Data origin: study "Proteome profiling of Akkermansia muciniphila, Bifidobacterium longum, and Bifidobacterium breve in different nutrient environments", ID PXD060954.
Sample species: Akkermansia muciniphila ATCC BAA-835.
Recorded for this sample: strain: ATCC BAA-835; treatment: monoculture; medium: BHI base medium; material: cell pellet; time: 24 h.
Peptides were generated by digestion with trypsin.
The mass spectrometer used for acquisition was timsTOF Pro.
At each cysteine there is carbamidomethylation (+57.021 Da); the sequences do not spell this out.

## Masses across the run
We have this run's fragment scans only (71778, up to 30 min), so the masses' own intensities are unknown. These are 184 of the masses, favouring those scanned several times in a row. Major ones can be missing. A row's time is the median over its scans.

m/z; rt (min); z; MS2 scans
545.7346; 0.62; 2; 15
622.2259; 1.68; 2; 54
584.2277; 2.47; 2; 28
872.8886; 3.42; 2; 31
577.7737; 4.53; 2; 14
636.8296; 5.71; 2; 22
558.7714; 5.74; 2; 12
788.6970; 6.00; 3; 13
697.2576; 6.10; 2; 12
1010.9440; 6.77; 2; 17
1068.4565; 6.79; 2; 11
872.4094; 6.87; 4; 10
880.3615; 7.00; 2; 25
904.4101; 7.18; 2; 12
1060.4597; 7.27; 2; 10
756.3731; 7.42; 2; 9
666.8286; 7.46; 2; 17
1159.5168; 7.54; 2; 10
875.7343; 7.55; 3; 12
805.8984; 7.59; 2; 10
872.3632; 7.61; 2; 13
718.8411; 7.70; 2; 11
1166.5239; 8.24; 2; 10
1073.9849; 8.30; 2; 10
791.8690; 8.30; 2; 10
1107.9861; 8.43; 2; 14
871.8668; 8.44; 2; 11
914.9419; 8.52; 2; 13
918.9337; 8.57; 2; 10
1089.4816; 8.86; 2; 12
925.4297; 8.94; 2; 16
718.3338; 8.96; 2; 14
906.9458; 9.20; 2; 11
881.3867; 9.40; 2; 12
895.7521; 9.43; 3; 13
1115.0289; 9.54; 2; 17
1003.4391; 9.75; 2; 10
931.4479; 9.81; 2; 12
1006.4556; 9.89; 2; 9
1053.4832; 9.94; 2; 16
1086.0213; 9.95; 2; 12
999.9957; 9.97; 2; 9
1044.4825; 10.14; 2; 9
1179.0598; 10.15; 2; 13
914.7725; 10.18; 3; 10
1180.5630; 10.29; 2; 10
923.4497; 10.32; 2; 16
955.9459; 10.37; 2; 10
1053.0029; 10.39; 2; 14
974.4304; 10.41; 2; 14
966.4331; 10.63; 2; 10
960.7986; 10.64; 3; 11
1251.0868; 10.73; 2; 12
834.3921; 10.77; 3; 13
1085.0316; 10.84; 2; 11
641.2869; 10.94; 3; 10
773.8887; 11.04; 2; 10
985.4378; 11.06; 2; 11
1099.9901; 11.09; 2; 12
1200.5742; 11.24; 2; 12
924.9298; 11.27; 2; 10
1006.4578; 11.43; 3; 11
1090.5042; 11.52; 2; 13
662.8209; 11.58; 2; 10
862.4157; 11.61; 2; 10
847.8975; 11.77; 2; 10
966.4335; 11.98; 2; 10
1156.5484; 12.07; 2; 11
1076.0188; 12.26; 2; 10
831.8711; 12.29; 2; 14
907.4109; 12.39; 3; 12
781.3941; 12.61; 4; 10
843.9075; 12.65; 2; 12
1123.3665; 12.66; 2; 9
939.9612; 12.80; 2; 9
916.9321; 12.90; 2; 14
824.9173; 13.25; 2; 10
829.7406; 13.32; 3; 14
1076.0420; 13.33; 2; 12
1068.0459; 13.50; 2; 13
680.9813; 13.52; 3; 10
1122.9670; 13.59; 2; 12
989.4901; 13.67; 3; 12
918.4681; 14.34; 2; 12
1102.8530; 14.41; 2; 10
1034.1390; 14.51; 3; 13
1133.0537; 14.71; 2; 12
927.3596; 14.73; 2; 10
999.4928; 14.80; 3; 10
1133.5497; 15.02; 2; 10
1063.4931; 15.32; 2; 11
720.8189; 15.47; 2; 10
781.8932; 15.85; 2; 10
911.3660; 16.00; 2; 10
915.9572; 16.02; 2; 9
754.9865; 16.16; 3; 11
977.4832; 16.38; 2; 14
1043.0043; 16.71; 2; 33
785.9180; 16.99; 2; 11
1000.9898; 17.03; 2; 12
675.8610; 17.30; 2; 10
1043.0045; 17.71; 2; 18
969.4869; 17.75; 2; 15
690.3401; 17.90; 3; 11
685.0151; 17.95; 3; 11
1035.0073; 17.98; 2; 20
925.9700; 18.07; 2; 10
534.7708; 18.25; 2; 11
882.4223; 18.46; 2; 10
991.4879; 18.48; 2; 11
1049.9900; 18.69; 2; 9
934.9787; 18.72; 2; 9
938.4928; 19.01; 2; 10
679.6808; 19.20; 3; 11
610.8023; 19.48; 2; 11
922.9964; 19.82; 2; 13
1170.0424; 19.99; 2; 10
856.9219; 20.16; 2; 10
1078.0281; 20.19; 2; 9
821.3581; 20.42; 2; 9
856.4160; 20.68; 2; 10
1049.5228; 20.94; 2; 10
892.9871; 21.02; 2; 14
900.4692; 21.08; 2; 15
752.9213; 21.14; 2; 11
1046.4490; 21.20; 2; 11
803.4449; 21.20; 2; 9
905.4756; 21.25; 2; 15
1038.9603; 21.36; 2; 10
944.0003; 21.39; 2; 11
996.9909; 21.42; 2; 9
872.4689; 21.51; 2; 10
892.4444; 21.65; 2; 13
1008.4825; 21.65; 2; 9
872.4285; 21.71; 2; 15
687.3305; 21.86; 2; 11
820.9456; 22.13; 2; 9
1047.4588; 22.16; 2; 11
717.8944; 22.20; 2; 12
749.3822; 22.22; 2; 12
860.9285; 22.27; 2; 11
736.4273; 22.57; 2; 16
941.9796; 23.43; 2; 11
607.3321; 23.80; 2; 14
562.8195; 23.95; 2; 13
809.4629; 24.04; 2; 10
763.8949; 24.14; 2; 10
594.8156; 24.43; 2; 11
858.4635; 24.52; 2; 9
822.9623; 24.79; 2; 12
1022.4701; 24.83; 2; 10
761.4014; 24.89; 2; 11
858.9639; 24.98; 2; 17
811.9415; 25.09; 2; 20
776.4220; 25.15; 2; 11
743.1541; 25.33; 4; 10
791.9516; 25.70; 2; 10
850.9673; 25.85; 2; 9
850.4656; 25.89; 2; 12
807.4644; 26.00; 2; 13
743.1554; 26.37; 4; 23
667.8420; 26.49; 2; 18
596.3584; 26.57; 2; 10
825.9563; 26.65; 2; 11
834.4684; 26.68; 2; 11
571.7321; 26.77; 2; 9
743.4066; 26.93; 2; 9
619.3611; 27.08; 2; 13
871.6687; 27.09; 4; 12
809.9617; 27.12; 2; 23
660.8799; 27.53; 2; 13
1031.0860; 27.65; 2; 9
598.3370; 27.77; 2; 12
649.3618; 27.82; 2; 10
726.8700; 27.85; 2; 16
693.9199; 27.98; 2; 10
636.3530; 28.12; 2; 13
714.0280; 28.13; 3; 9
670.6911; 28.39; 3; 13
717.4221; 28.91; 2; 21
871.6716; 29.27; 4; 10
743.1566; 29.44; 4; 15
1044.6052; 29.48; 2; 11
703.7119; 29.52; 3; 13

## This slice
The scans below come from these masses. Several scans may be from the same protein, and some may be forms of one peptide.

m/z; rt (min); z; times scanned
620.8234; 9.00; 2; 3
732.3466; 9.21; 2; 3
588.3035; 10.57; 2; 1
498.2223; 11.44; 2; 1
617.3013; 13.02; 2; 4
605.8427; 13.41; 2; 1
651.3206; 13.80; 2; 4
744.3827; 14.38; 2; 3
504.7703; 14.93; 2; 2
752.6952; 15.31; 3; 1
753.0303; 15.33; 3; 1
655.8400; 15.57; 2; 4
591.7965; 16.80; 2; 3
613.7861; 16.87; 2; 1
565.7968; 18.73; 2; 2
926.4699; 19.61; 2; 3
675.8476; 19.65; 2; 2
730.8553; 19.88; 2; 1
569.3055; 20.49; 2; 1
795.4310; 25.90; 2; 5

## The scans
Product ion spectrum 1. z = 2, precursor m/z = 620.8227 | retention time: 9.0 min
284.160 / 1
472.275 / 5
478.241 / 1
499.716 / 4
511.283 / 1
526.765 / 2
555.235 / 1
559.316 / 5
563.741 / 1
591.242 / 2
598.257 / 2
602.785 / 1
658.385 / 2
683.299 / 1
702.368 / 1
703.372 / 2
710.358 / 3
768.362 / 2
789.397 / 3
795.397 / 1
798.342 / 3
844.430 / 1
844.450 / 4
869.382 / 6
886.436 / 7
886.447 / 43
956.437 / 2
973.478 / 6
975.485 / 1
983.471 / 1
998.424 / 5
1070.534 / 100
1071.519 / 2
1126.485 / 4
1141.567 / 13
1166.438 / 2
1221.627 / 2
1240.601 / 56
Ions assigned:
472.275: y4+
478.241: y9-H2O++
526.765: y10-H2O++
702.368: y6+
789.397: y7+
886.447: y8+
973.478: y9+
1070.534: y10+
1141.567: y11+
Possible identities:
1. VAPSPSTEPVEK [99%]
Source protein: UvrABC system protein B (uvrB, B2ULI9)

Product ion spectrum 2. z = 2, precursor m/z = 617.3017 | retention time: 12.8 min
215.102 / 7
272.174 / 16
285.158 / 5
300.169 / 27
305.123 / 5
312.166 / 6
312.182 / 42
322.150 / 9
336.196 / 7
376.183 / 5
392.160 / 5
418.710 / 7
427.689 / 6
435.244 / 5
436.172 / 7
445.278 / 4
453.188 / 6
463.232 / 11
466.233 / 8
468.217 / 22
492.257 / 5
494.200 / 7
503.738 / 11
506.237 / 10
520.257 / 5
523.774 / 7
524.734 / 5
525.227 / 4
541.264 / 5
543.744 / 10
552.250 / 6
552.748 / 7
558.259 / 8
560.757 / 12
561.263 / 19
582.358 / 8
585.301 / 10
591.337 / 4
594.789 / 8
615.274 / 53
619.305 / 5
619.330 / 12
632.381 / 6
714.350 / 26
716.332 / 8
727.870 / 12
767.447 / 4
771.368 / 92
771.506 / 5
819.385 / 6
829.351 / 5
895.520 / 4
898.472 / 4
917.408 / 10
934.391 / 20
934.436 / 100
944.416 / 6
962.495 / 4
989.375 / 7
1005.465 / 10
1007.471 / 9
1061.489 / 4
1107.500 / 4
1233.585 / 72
Ions assigned:
272.174: a2+
300.169: b2+
312.182: y2+
435.244: a3+
463.232: b3+
492.257: a4+
506.237: internal WYGV
520.257: b4+
552.250: y9-NH3++
552.748: y9-NH3++ M+1
560.757: y9++
615.274: y5+
619.330: b5+
714.350: y6+
771.368: y7+
917.408: y8-NH3+
934.436: y8+
Possible identities:
1. IWYGVSTDHR [99%]
Source protein: Uncharacterized protein (Amuc_0368, B2UN01)

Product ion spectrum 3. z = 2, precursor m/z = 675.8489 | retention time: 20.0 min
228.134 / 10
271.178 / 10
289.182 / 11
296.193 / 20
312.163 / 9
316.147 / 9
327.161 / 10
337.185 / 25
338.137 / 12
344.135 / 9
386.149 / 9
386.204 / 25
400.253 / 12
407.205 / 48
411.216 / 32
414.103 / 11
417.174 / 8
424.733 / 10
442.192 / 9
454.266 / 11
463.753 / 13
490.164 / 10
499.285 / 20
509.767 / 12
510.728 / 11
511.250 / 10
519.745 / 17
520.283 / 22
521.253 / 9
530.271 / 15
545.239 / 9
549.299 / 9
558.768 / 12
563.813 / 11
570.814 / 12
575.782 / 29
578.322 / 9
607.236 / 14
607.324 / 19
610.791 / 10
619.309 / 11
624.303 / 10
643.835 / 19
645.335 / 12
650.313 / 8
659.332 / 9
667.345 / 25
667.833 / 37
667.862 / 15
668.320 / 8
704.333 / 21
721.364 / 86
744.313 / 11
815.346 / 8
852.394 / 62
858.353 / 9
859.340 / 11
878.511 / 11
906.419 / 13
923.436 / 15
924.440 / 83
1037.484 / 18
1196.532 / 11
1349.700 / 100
Ions assigned:
296.193: b3-H2O+
386.204: internal SLNA
407.205: y3+
411.216: b4-NH3+
499.285: b5+
510.728: y9-NH3++
520.283: y4+
575.782: y10++
607.324: y5+
610.791: y11-NH3++
619.309: y11++
667.345: precursor-NH3++
704.333: y6-NH3+
721.364: y6+
852.394: y7+
906.419: y8-NH3+
923.436: y8+
1037.484: y9+
Possible identities:
1. LSLNAMNSLMTR [99%]
Source protein: UvrABC system protein B (uvrB, B2ULI9)

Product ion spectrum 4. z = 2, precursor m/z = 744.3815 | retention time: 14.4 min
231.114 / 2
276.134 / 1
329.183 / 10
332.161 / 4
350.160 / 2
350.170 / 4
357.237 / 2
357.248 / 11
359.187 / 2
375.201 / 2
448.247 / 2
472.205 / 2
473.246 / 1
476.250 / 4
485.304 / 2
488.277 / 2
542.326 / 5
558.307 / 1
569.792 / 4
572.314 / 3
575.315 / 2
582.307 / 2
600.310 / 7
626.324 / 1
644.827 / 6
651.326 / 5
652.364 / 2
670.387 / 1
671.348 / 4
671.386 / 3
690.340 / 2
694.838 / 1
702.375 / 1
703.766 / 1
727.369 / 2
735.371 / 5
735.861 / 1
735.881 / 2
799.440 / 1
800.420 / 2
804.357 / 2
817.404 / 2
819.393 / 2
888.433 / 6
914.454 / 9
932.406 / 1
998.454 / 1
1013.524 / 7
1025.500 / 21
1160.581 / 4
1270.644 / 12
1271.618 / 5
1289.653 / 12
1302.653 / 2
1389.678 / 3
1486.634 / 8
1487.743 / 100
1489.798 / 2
Ions assigned:
332.161: b3-H2O+
350.170: b3+
488.277: y4+
569.792: y10++
572.314: a5+
582.307: b5-H2O+
600.310: b5+
651.326: y11++
671.348: b6+
694.838: y12++
702.375: y6+
735.371: precursor-H2O++
735.861: precursor-NH3++
817.404: y7+
888.433: y8+
1025.500: y9+
1487.743: precursor+
Possible identities:
1. VSYIHADVDAIER [90%]
Source protein: UvrABC system protein B (uvrB, B2ULI9)

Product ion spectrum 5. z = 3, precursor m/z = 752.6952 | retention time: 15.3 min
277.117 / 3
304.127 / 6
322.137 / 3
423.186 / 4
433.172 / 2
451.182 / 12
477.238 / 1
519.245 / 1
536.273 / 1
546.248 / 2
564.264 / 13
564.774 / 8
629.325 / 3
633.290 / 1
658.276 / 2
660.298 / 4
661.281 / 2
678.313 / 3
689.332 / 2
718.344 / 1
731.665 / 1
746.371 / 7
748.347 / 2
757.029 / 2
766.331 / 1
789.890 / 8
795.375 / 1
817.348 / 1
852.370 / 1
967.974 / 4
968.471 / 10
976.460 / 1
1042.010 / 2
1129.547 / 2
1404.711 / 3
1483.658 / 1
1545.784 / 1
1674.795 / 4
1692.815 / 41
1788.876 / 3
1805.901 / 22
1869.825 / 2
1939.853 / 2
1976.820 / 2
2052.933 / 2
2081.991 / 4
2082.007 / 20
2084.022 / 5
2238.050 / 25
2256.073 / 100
Ions assigned:
277.117: internal FE
304.127: b3-H2O+
322.137: b3+
423.186: a4+
433.172: b4-H2O+
451.182: b4+
536.273: a5+
546.248: b5-H2O+
564.264: b5+
629.325: y12++
660.298: b6-H2O+
661.281: b6-NH3+
678.313: b6+
746.371: y14++
789.890: y15++
852.370: b8+
967.974: y18++
968.471: y18++ M+1
1129.547: y11+
1404.711: y13+
1483.658: b14+
1674.795: y16-H2O+
1692.815: y16+
1788.876: y17-NH3+
1805.901: y17+
1939.853: b18+
2052.933: b19+
2082.007: y19+
2256.073: precursor+
Possible identities:
1. SSFELNSSFKPSGDQEQAIGK [99%]
Source protein: UvrABC system protein B (uvrB, B2ULI9)

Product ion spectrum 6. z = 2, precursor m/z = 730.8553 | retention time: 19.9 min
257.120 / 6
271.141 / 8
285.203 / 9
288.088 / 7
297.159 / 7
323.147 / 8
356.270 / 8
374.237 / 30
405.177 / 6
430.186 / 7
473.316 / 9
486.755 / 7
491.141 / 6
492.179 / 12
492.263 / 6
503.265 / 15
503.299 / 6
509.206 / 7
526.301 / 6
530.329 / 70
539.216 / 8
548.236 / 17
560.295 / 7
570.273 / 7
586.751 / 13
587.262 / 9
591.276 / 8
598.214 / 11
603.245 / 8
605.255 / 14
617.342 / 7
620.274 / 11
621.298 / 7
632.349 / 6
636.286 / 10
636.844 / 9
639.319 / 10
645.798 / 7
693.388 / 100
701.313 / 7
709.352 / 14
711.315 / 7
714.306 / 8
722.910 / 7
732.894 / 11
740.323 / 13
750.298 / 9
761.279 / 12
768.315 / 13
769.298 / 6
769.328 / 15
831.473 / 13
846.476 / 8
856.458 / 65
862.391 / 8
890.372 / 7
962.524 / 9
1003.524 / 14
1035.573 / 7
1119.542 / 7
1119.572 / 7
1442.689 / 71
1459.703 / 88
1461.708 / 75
Ions assigned:
271.141: internal GVN
374.237: y3+
473.316: y4+
530.329: y5+
605.255: b6+
645.798: y11++
693.388: y6+
740.323: a7+
750.298: b7-H2O+
768.315: b7+
856.458: y7+
1003.524: y8+
Possible identities:
1. GLGDDFYYGVNLK [99%]
Source protein: Uncharacterized protein (Amuc_0368, B2UN01)

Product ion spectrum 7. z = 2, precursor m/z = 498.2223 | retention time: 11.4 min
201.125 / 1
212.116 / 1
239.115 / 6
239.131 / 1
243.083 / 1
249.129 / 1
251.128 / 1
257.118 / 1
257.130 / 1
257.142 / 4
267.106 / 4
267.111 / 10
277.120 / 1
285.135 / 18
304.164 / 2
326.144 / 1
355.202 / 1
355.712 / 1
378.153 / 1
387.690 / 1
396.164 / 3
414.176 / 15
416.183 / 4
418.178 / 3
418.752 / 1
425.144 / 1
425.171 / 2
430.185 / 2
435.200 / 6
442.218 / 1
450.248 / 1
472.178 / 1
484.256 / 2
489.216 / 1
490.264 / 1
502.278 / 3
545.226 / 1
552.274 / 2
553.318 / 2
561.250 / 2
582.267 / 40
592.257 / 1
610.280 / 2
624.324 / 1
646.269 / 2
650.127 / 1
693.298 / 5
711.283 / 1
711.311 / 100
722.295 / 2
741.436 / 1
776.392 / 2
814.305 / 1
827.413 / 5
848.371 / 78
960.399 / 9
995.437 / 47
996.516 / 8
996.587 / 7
Ions assigned:
239.115: internal HE-CO
257.142: a2+
267.106: internal HE
277.120: internal EF
285.135: b2+
304.164: y2+
396.164: b3-H2O+
414.176: b3+
416.183: y6-NH3++
418.178: y3-NH3+
435.200: y3+
489.216: precursor-H2O++
561.250: b4+
582.267: y4+
693.298: y5-H2O+
711.311: y5+
848.371: y6+
995.437: precursor+
Possible identities:
1. FHEFMER [99%]
Source protein: UvrABC system protein B (uvrB, B2ULI9)

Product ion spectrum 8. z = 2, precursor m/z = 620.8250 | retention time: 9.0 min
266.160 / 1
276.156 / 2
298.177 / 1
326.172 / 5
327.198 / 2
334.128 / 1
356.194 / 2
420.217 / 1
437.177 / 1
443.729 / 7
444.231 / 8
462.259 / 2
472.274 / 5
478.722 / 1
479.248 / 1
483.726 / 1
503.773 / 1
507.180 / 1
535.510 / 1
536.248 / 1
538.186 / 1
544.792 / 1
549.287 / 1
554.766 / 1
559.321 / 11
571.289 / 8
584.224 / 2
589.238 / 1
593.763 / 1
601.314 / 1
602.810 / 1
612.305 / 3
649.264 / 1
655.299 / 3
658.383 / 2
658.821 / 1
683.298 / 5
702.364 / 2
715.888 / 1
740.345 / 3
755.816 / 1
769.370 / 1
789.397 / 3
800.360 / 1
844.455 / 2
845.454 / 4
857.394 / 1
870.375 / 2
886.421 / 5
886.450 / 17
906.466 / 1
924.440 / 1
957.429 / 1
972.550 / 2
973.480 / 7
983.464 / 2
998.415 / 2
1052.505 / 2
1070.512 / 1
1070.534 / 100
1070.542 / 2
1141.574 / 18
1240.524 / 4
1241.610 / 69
The same precursor as scan 1 and at about the same time. The peaks in common include scan 1's y4+, y6+, y7+, y8+, y9+, y10+ and y11+.
Ions assigned:
276.156: y2+
326.172: internal EPV
443.729: y8++
444.231: y8++ M+1
472.274: y4+
571.289: y11++
601.314: y5+
612.305: precursor-NH3++
702.364: y6+
769.370: b8+
789.397: y7+
886.450: y8+
973.480: y9+
1070.534: y10+
1141.574: y11+
Possible identities:
1. VAPSPSTEPVEK [99%]
Source protein: UvrABC system protein B (uvrB, B2ULI9)

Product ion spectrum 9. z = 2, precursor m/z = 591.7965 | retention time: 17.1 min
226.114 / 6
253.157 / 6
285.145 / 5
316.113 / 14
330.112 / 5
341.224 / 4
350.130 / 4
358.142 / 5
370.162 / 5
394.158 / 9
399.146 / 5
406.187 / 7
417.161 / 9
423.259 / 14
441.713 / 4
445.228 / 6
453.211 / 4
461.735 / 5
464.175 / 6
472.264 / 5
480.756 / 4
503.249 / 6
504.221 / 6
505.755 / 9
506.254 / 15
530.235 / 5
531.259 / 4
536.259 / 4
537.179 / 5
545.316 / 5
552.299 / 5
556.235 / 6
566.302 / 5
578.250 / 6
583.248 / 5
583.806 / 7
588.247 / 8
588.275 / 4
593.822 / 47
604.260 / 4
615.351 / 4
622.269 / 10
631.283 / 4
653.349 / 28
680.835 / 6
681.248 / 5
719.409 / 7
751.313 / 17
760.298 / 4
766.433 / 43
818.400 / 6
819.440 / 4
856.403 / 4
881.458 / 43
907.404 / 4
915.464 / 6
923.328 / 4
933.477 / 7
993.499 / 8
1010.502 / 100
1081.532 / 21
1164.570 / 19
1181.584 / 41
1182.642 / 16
Ions assigned:
316.113: internal AED
394.158: internal TEY
399.146: b4-H2O+
417.161: b4+
423.259: y3+
505.755: y8++
552.299: y4+
653.349: y5+
766.433: y6+
881.458: y7+
1010.502: y8+
1081.532: y9+
Possible identities:
1. TAEDLTEYLK [99%]
Source protein: UvrABC system protein B (uvrB, B2ULI9)

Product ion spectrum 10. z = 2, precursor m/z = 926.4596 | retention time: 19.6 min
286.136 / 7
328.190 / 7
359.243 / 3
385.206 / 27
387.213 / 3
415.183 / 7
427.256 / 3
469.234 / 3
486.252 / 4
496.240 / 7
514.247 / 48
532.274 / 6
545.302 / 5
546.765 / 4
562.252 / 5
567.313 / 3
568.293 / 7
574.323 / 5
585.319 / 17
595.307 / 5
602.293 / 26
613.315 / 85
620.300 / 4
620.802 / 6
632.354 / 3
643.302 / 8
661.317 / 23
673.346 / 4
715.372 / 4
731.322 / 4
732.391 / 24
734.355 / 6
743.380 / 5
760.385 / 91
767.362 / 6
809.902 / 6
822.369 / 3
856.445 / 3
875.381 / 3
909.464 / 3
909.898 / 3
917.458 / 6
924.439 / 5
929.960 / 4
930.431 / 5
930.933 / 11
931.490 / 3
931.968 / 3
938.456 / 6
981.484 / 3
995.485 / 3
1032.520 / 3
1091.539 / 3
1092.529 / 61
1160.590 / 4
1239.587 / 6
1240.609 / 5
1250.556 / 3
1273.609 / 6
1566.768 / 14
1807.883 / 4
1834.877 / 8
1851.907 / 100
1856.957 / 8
Ions assigned:
286.136: b3+
359.243: y3+
385.206: b4+
427.256: internal VVEV
486.252: a5+
496.240: b5-H2O+
514.247: b5+
545.302: y5+
546.765: y10++
585.319: a6+
595.307: b6-H2O+
613.315: b6+
620.300: y11++
620.802: y11++ M+1
661.317: y12-NH3++
732.391: a7+
734.355: y13++
760.385: b7+
917.458: precursor-H2O++
924.439: y8+
995.485: y9+
1091.539: b10+
1092.529: y10+
1239.587: y11+
1566.768: y14+
1851.907: precursor+
Possible identities:
1. GEVVEVFPAYSEGEAIR [99%]
Source protein: UvrABC system protein B (uvrB, B2ULI9)

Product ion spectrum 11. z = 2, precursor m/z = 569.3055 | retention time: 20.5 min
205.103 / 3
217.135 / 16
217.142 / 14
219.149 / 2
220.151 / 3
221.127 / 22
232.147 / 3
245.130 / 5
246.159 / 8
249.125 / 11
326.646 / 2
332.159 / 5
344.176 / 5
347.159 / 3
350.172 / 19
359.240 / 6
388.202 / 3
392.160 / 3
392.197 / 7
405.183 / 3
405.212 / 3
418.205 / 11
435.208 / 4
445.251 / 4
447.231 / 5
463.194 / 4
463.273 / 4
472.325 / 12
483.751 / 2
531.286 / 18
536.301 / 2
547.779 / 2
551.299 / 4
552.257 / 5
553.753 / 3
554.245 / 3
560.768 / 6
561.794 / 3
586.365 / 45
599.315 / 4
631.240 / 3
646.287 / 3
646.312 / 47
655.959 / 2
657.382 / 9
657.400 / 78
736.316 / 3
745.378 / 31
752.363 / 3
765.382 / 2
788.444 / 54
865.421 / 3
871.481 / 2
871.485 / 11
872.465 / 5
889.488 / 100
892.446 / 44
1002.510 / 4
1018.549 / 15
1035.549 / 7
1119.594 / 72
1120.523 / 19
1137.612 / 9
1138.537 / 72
Ions assigned:
221.127: a2+
246.159: y2+
249.125: b2+
332.159: b3-H2O+
350.172: b3+
359.240: y3+
445.251: y8++
463.194: b4-H2O+
472.325: y4+
552.257: b5+
586.365: y5+
657.400: y6+
788.444: y7+
871.481: y8-H2O+
872.465: y8-NH3+
889.488: y8+
892.446: b8+
1018.549: y9-H2O+
1137.612: precursor+
Possible identities:
1. TFTMANLIAR [99%]
Source protein: UvrABC system protein B (uvrB, B2ULI9)

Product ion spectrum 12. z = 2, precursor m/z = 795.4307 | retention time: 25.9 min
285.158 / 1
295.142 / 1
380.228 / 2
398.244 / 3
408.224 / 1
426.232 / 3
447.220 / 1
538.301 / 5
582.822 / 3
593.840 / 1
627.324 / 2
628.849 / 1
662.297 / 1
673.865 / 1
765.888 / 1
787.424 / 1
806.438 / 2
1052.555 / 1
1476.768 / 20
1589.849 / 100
Ions assigned:
408.224: b5-H2O+
426.232: b5+
538.301: y4+
582.822: y10++
806.438: b9-H2O+
1052.555: b11+
1476.768: y14+
1589.849: precursor+
Possible identities:
1. LPGSAPSTLLDFFPK [60%]
2. none of these [40%]
Source protein: UvrABC system protein B (uvrB, B2ULI9), if the peptide is right

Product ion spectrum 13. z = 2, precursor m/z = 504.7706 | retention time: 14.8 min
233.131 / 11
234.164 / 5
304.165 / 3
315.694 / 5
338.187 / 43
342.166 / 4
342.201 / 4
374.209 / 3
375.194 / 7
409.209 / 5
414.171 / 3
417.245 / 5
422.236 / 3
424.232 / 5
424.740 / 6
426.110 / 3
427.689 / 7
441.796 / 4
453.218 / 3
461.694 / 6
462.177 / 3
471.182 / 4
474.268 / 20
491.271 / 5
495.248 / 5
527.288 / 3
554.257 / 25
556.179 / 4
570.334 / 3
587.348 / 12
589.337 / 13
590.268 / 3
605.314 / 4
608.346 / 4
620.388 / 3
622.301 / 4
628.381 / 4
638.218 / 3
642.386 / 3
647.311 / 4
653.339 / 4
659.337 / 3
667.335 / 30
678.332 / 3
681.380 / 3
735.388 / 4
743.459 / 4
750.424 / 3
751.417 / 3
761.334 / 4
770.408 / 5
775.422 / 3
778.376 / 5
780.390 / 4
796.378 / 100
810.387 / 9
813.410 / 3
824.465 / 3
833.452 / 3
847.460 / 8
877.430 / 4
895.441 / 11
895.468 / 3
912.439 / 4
Ions assigned:
338.187: y2+
342.201: b3+
453.218: y3+
554.257: y4+
653.339: b6-H2O+
667.335: y5+
778.376: y6-H2O+
796.378: y6+
877.430: y7-H2O+
895.441: y7+
Possible identities:
1. LVELTDYR [99%]
Source protein: UvrABC system protein B (uvrB, B2ULI9)

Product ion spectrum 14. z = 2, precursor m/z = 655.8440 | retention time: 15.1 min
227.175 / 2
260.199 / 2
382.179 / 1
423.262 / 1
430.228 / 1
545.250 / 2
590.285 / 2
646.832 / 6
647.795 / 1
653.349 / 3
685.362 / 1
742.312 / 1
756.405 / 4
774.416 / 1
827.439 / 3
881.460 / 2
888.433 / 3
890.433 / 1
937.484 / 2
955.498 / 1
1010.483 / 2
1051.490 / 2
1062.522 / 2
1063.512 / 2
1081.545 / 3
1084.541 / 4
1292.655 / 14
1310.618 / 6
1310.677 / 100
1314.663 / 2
Against scan 9, this peptide measures about 128.10 Da heavier. Shared peaks include that scan's y3+, y5+, y7+ and y9+. Moved by the same mass: scan 9's b4+ to 545.250 (b5+ here).
Ions assigned:
260.199: y2+
423.262: y3+
430.228: b4+
545.250: b5+
646.832: precursor-H2O++
653.349: y5+
881.460: y7+
888.433: b8+
1051.490: b9+
1063.512: y9-H2O+
1081.545: y9+
1310.677: precursor+
Possible identities:
1. KTAEDLTEYLK [90%]
Source protein: UvrABC system protein B (uvrB, B2ULI9)

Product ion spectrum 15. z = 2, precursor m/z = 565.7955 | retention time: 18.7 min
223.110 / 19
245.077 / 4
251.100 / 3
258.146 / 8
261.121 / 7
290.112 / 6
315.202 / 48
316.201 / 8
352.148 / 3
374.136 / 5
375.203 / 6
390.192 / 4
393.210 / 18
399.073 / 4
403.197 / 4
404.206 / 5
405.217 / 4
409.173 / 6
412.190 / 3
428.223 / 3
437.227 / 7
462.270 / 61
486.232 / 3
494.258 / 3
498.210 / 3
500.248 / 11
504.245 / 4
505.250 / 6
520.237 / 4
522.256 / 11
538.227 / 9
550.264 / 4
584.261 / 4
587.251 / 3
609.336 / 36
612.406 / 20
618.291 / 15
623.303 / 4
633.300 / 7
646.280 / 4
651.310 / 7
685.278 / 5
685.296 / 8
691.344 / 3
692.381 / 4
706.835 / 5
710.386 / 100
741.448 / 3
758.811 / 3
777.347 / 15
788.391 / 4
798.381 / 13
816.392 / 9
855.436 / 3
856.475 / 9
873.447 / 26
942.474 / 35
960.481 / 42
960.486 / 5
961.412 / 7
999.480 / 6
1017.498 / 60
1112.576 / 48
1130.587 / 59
Ions assigned:
251.100: internal SY
258.146: b3+
315.202: y3+
352.148: internal SYT
403.197: b4-H2O+
409.173: internal GSYT
428.223: y7-H2O++
437.227: y7++
462.270: y4+
494.258: a5+
500.248: y9-H2O++
504.245: b5-H2O+
522.256: b5+
609.336: y5+
651.310: b6-H2O+
692.381: y6-H2O+
710.386: y6+
788.391: a7+
798.381: b7-H2O+
816.392: b7+
855.436: y7-H2O+
873.447: y7+
942.474: y8-H2O+
960.481: y8+
1017.498: y9+
1130.587: precursor+
Possible identities:
1. LGSYTFFPAK [99%]
Source protein: UvrABC system protein B (uvrB, B2ULI9)

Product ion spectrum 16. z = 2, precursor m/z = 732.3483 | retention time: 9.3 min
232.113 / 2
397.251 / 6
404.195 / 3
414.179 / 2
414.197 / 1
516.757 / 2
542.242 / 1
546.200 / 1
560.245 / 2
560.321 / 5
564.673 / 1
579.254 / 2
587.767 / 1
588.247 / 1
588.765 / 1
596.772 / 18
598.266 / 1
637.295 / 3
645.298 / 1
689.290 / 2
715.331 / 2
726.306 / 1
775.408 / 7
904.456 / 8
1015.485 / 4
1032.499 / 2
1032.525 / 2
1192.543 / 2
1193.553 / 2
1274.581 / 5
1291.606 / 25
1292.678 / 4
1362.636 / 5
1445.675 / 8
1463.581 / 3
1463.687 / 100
Ions assigned:
397.251: y3+
414.179: b4-H2O+
516.757: y8++
542.242: b5-H2O+
560.245: b5+
560.321: y4+
587.767: y9-H2O++
596.772: y9++
637.295: y10-H2O++
689.290: b6+
775.408: y6+
904.456: y7+
1015.485: y8-NH3+
1032.499: y8+
1192.543: y9+
1193.553: y9+ M+1
1274.581: y10-NH3+
1291.606: y10+
1362.636: y11+
1463.687: precursor+
Possible identities:
1. TAVCQEQSYHLK [99%]
Source protein: Uncharacterized protein (Amuc_0368, B2UN01)

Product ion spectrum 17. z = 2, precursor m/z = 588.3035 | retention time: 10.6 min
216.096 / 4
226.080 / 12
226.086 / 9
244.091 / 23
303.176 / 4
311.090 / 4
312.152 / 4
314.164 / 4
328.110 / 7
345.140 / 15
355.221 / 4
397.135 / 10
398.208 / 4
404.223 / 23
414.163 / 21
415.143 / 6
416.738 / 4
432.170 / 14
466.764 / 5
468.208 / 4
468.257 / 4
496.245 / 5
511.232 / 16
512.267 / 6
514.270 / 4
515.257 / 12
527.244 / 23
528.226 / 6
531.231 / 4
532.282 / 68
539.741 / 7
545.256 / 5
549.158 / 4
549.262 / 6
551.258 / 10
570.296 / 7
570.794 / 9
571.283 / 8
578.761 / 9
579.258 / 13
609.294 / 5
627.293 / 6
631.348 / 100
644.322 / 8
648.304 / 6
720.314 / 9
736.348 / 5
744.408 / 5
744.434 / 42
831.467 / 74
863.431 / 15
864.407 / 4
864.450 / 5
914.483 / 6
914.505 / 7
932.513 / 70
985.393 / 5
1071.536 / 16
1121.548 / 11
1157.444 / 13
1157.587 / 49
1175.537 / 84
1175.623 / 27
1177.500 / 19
Ions assigned:
216.096: a2+
226.080: b2-H2O+
244.091: b2+
303.176: y3+
328.110: b3-NH3+
345.140: b3+
404.223: y4+
414.163: b4-H2O+
415.143: b4-NH3+
432.170: b4+
466.764: y9++
514.270: y5-H2O+
515.257: y5-NH3+
527.244: b5-H2O+
528.226: b5-NH3+
532.282: y5+
545.256: b5+
627.293: b6-NH3+
631.348: y6+
644.322: b6+
744.434: y7+
831.467: y8+
914.505: y9-H2O+
932.513: y9+
Possible identities:
1. NETSLVQTAGR [99%]
Source protein: UvrABC system protein B (uvrB, B2ULI9)

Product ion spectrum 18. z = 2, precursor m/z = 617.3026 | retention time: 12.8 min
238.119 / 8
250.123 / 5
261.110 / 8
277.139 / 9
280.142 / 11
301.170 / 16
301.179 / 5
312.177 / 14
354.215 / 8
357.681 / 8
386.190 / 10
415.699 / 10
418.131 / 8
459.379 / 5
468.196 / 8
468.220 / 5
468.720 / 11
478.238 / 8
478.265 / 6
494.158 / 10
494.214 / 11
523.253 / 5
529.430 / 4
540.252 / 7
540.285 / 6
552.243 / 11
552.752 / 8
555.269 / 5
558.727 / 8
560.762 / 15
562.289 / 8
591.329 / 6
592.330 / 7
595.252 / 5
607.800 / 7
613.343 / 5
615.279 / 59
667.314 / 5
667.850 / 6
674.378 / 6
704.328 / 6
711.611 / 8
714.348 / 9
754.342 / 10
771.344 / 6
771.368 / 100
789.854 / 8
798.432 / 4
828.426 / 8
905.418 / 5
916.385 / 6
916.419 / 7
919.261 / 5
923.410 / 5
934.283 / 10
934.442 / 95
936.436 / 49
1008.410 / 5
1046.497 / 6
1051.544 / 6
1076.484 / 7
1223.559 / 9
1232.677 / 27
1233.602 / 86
The same precursor as scan 2 and at about the same time. Recurring here: scan 2's y2+, y5+, y6+, y7+, y8+ and y9++.
Ions assigned:
312.177: y2+
357.681: y6++
386.190: y7++
552.243: y9-NH3++
560.762: y9++
615.279: y5+
714.348: y6+
754.342: y7-NH3+
771.368: y7+
916.419: y8-H2O+
934.442: y8+
1233.602: precursor+
Possible identities:
1. IWYGVSTDHR [99%]
Source protein: Uncharacterized protein (Amuc_0368, B2UN01)

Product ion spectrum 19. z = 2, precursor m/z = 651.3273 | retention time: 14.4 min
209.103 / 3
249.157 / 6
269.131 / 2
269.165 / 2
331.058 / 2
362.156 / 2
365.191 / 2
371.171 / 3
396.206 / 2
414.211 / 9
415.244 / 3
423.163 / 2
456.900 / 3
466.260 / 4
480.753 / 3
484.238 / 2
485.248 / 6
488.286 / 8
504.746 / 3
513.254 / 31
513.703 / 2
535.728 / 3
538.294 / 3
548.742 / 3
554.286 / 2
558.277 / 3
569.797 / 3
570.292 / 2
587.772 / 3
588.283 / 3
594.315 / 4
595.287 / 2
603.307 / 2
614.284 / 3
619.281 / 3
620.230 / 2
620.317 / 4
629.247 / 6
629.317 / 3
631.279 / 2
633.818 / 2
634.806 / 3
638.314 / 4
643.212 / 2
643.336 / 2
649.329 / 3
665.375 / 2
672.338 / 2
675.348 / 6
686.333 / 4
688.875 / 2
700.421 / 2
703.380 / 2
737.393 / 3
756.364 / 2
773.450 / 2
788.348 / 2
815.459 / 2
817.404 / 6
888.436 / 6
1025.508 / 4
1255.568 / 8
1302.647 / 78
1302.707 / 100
Compared with scan 4, this peptide measures about 186.11 Da lighter. The peaks in common include that scan's y4+, y7+, y8+, y9+ and y10++. Moved by the same mass: that scan's b5+ to 414.211 (b3+ here), b6+ to 485.248 (b4+ here).
Ions assigned:
249.157: a2+
396.206: b3-H2O+
414.211: b3+
485.248: b4+
488.286: y4+
504.746: y9-NH3++
513.254: y9++
569.797: y10++
603.307: y5+
817.404: y7+
888.436: y8+
1025.508: y9+
Possible identities:
1. YIHADVDAIER [99%]
Source protein: UvrABC system protein B (uvrB, B2ULI9)

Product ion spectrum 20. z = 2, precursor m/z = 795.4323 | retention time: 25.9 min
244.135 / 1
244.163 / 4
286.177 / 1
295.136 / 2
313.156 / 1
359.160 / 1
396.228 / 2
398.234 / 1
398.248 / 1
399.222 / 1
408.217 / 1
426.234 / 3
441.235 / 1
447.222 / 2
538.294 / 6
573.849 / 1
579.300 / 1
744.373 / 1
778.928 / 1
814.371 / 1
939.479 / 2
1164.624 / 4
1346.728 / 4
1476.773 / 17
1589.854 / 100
Ions assigned:
244.163: y2+
399.222: internal PSTL
408.217: b5-H2O+
426.234: b5+
538.294: y4+
1164.624: y10+
1476.773: y14+
1589.854: precursor+
Possible identities:
1. LPGSAPSTLLDFFPK [90%]
Source protein: UvrABC system protein B (uvrB, B2ULI9)

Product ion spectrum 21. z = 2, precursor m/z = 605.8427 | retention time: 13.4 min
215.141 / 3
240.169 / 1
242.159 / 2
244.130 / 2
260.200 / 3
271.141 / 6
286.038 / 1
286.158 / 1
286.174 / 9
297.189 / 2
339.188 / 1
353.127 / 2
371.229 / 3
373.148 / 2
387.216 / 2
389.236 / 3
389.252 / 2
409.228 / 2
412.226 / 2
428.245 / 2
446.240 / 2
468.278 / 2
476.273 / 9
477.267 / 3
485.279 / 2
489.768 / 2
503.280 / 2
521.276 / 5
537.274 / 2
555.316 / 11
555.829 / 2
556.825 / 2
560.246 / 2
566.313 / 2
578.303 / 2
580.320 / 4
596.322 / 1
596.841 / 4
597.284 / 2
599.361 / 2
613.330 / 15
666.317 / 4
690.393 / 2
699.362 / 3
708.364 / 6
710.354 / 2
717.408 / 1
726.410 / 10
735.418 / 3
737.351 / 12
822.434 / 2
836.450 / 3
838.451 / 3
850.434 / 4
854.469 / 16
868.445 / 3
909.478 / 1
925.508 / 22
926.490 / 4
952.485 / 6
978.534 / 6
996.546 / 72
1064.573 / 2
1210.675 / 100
Ions assigned:
215.141: b2+
260.200: y2+
271.141: internal AAQ
286.174: b3+
371.229: y3-H2O+
389.236: y3+
476.273: y4+
485.279: b5+
489.768: y9-H2O++
555.316: y10++
596.841: precursor-H2O++
613.330: y5+
717.408: b7-H2O+
726.410: y6+
735.418: b7+
822.434: b8+
836.450: y7-H2O+
854.469: y7+
925.508: y8+
978.534: y9-H2O+
996.546: y9+
1064.573: b10+
1210.675: precursor+
Possible identities:
1. TLAAQLHSELK [99%]
Source protein: UvrABC system protein B (uvrB, B2ULI9)

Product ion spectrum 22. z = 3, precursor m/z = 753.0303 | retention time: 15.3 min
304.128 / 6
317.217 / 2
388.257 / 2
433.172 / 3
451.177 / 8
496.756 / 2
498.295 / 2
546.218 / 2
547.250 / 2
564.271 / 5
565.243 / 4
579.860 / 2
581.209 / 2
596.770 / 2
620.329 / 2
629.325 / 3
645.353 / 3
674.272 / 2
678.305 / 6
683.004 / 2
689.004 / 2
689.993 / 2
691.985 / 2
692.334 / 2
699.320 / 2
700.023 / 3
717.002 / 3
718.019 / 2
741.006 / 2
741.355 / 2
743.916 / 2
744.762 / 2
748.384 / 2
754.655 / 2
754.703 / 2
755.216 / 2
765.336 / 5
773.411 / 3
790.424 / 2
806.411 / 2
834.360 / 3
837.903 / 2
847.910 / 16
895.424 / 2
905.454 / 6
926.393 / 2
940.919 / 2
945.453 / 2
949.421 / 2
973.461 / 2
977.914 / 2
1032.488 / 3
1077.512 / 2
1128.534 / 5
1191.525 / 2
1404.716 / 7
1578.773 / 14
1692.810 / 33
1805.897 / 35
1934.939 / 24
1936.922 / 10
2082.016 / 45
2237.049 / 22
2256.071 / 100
Ions assigned:
304.128: b3-H2O+
317.217: y3+
388.257: y4+
433.172: b4-H2O+
451.177: b4+
564.271: b5+
620.329: y12-H2O++
629.325: y12++
645.353: y6+
678.305: b6+
765.336: b7+
773.411: y7+
834.360: b8-H2O+
837.903: y16-H2O++
926.393: b17-NH3++
945.453: y9+
1032.488: y10+
1128.534: precursor++
1404.716: y13+
1578.773: y15+
1692.810: y16+
1805.897: y17+
1934.939: y18+
2082.016: y19+
2256.071: precursor+
Possible identities:
1. SSFELNSSFKPSGDQEQAIGK at M+1 [99%]
Source protein: UvrABC system protein B (uvrB, B2ULI9)

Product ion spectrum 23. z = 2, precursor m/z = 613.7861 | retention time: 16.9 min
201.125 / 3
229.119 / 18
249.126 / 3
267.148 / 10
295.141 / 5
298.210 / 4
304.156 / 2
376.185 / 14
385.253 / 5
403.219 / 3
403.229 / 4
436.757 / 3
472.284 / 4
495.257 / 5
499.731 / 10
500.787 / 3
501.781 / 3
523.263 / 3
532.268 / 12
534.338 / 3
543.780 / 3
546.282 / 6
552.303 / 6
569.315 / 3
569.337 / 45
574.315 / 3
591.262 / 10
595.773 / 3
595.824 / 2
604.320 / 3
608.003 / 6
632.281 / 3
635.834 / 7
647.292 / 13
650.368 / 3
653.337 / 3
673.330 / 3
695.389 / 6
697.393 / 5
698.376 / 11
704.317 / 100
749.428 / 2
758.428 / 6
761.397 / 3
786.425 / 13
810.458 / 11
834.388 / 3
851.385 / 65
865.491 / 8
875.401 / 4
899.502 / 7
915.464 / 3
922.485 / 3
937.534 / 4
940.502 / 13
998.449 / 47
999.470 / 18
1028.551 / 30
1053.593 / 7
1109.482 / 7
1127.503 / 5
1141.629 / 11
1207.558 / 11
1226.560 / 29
Ions assigned:
201.125: a2+
229.119: b2+
267.148: internal FF-CO
295.141: internal FF
304.156: y2+
376.185: b3+
403.229: y3+
495.257: a4+
499.731: y8++
523.263: b4+
532.268: y4+
647.292: y5+
704.317: y6+
851.385: y7+
998.449: y8+
1109.482: y9-H2O+
1127.503: y9+
1226.560: precursor+
Possible identities:
1. VEFFGDEVER [99%]
Source protein: UvrABC system protein B (uvrB, B2ULI9)
Likely co-fragmented peptide: LALVHDHIEIEPSPIR (3+), giving b3+ 298.210, y3+ 385.253, y4+ 472.284, b5+ 534.338, y5+ 569.337, y6+ 698.376, b7+ 786.425, b8+ 899.502, y8+ 940.502, b9+ 1028.551, y9+ 1053.593, b10+ 1141.629

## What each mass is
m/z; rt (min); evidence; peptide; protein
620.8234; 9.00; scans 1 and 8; VAPSPSTEPVEK; uvrB
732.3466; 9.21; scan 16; TAVCQEQSYHLK; Uncharacterized protein (B2UN01)
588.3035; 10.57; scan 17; NETSLVQTAGR; uvrB
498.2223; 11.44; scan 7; FHEFMER; uvrB
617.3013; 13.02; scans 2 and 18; IWYGVSTDHR; Uncharacterized protein (B2UN01)
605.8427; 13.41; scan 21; TLAAQLHSELK; uvrB
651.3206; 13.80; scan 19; YIHADVDAIER; uvrB
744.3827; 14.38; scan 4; VSYIHADVDAIER; uvrB
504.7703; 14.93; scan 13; LVELTDYR; uvrB
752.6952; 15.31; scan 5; SSFELNSSFKPSGDQEQAIGK; uvrB
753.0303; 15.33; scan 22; SSFELNSSFKPSGDQEQAIGK at M+1; uvrB
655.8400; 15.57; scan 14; KTAEDLTEYLK; uvrB
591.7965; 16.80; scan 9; TAEDLTEYLK; uvrB
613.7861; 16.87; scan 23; VEFFGDEVER; uvrB
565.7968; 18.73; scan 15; LGSYTFFPAK; uvrB
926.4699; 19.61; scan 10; GEVVEVFPAYSEGEAIR; uvrB
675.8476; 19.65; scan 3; LSLNAMNSLMTR; uvrB
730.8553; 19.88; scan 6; GLGDDFYYGVNLK; Uncharacterized protein (B2UN01)
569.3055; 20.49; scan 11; TFTMANLIAR; uvrB
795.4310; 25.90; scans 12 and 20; LPGSAPSTLLDFFPK; uvrB

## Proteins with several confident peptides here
- Scans 1, 3, 4, 5, 7, 8, 9, 10, 11, 13, 14, 15, 17, 19, 20, 21, 22 and 23: 16 peptides of UvrABC system protein B (uvrB, B2ULI9). These scans cover residues 2-22, 45-54, 67-77, 121-132, 196-222, 237-246, 316-330, 378-384, 440-451, 511-521, 527-539, 585-595 and 618-625 of its 715 residues. Scan 12 may belong here too.
- Scans 2, 6, 16 and 18: 3 peptides of Uncharacterized protein (Amuc_0368, B2UN01). These scans cover residues 49-60, 117-126 and 269-281 of its 284 residues.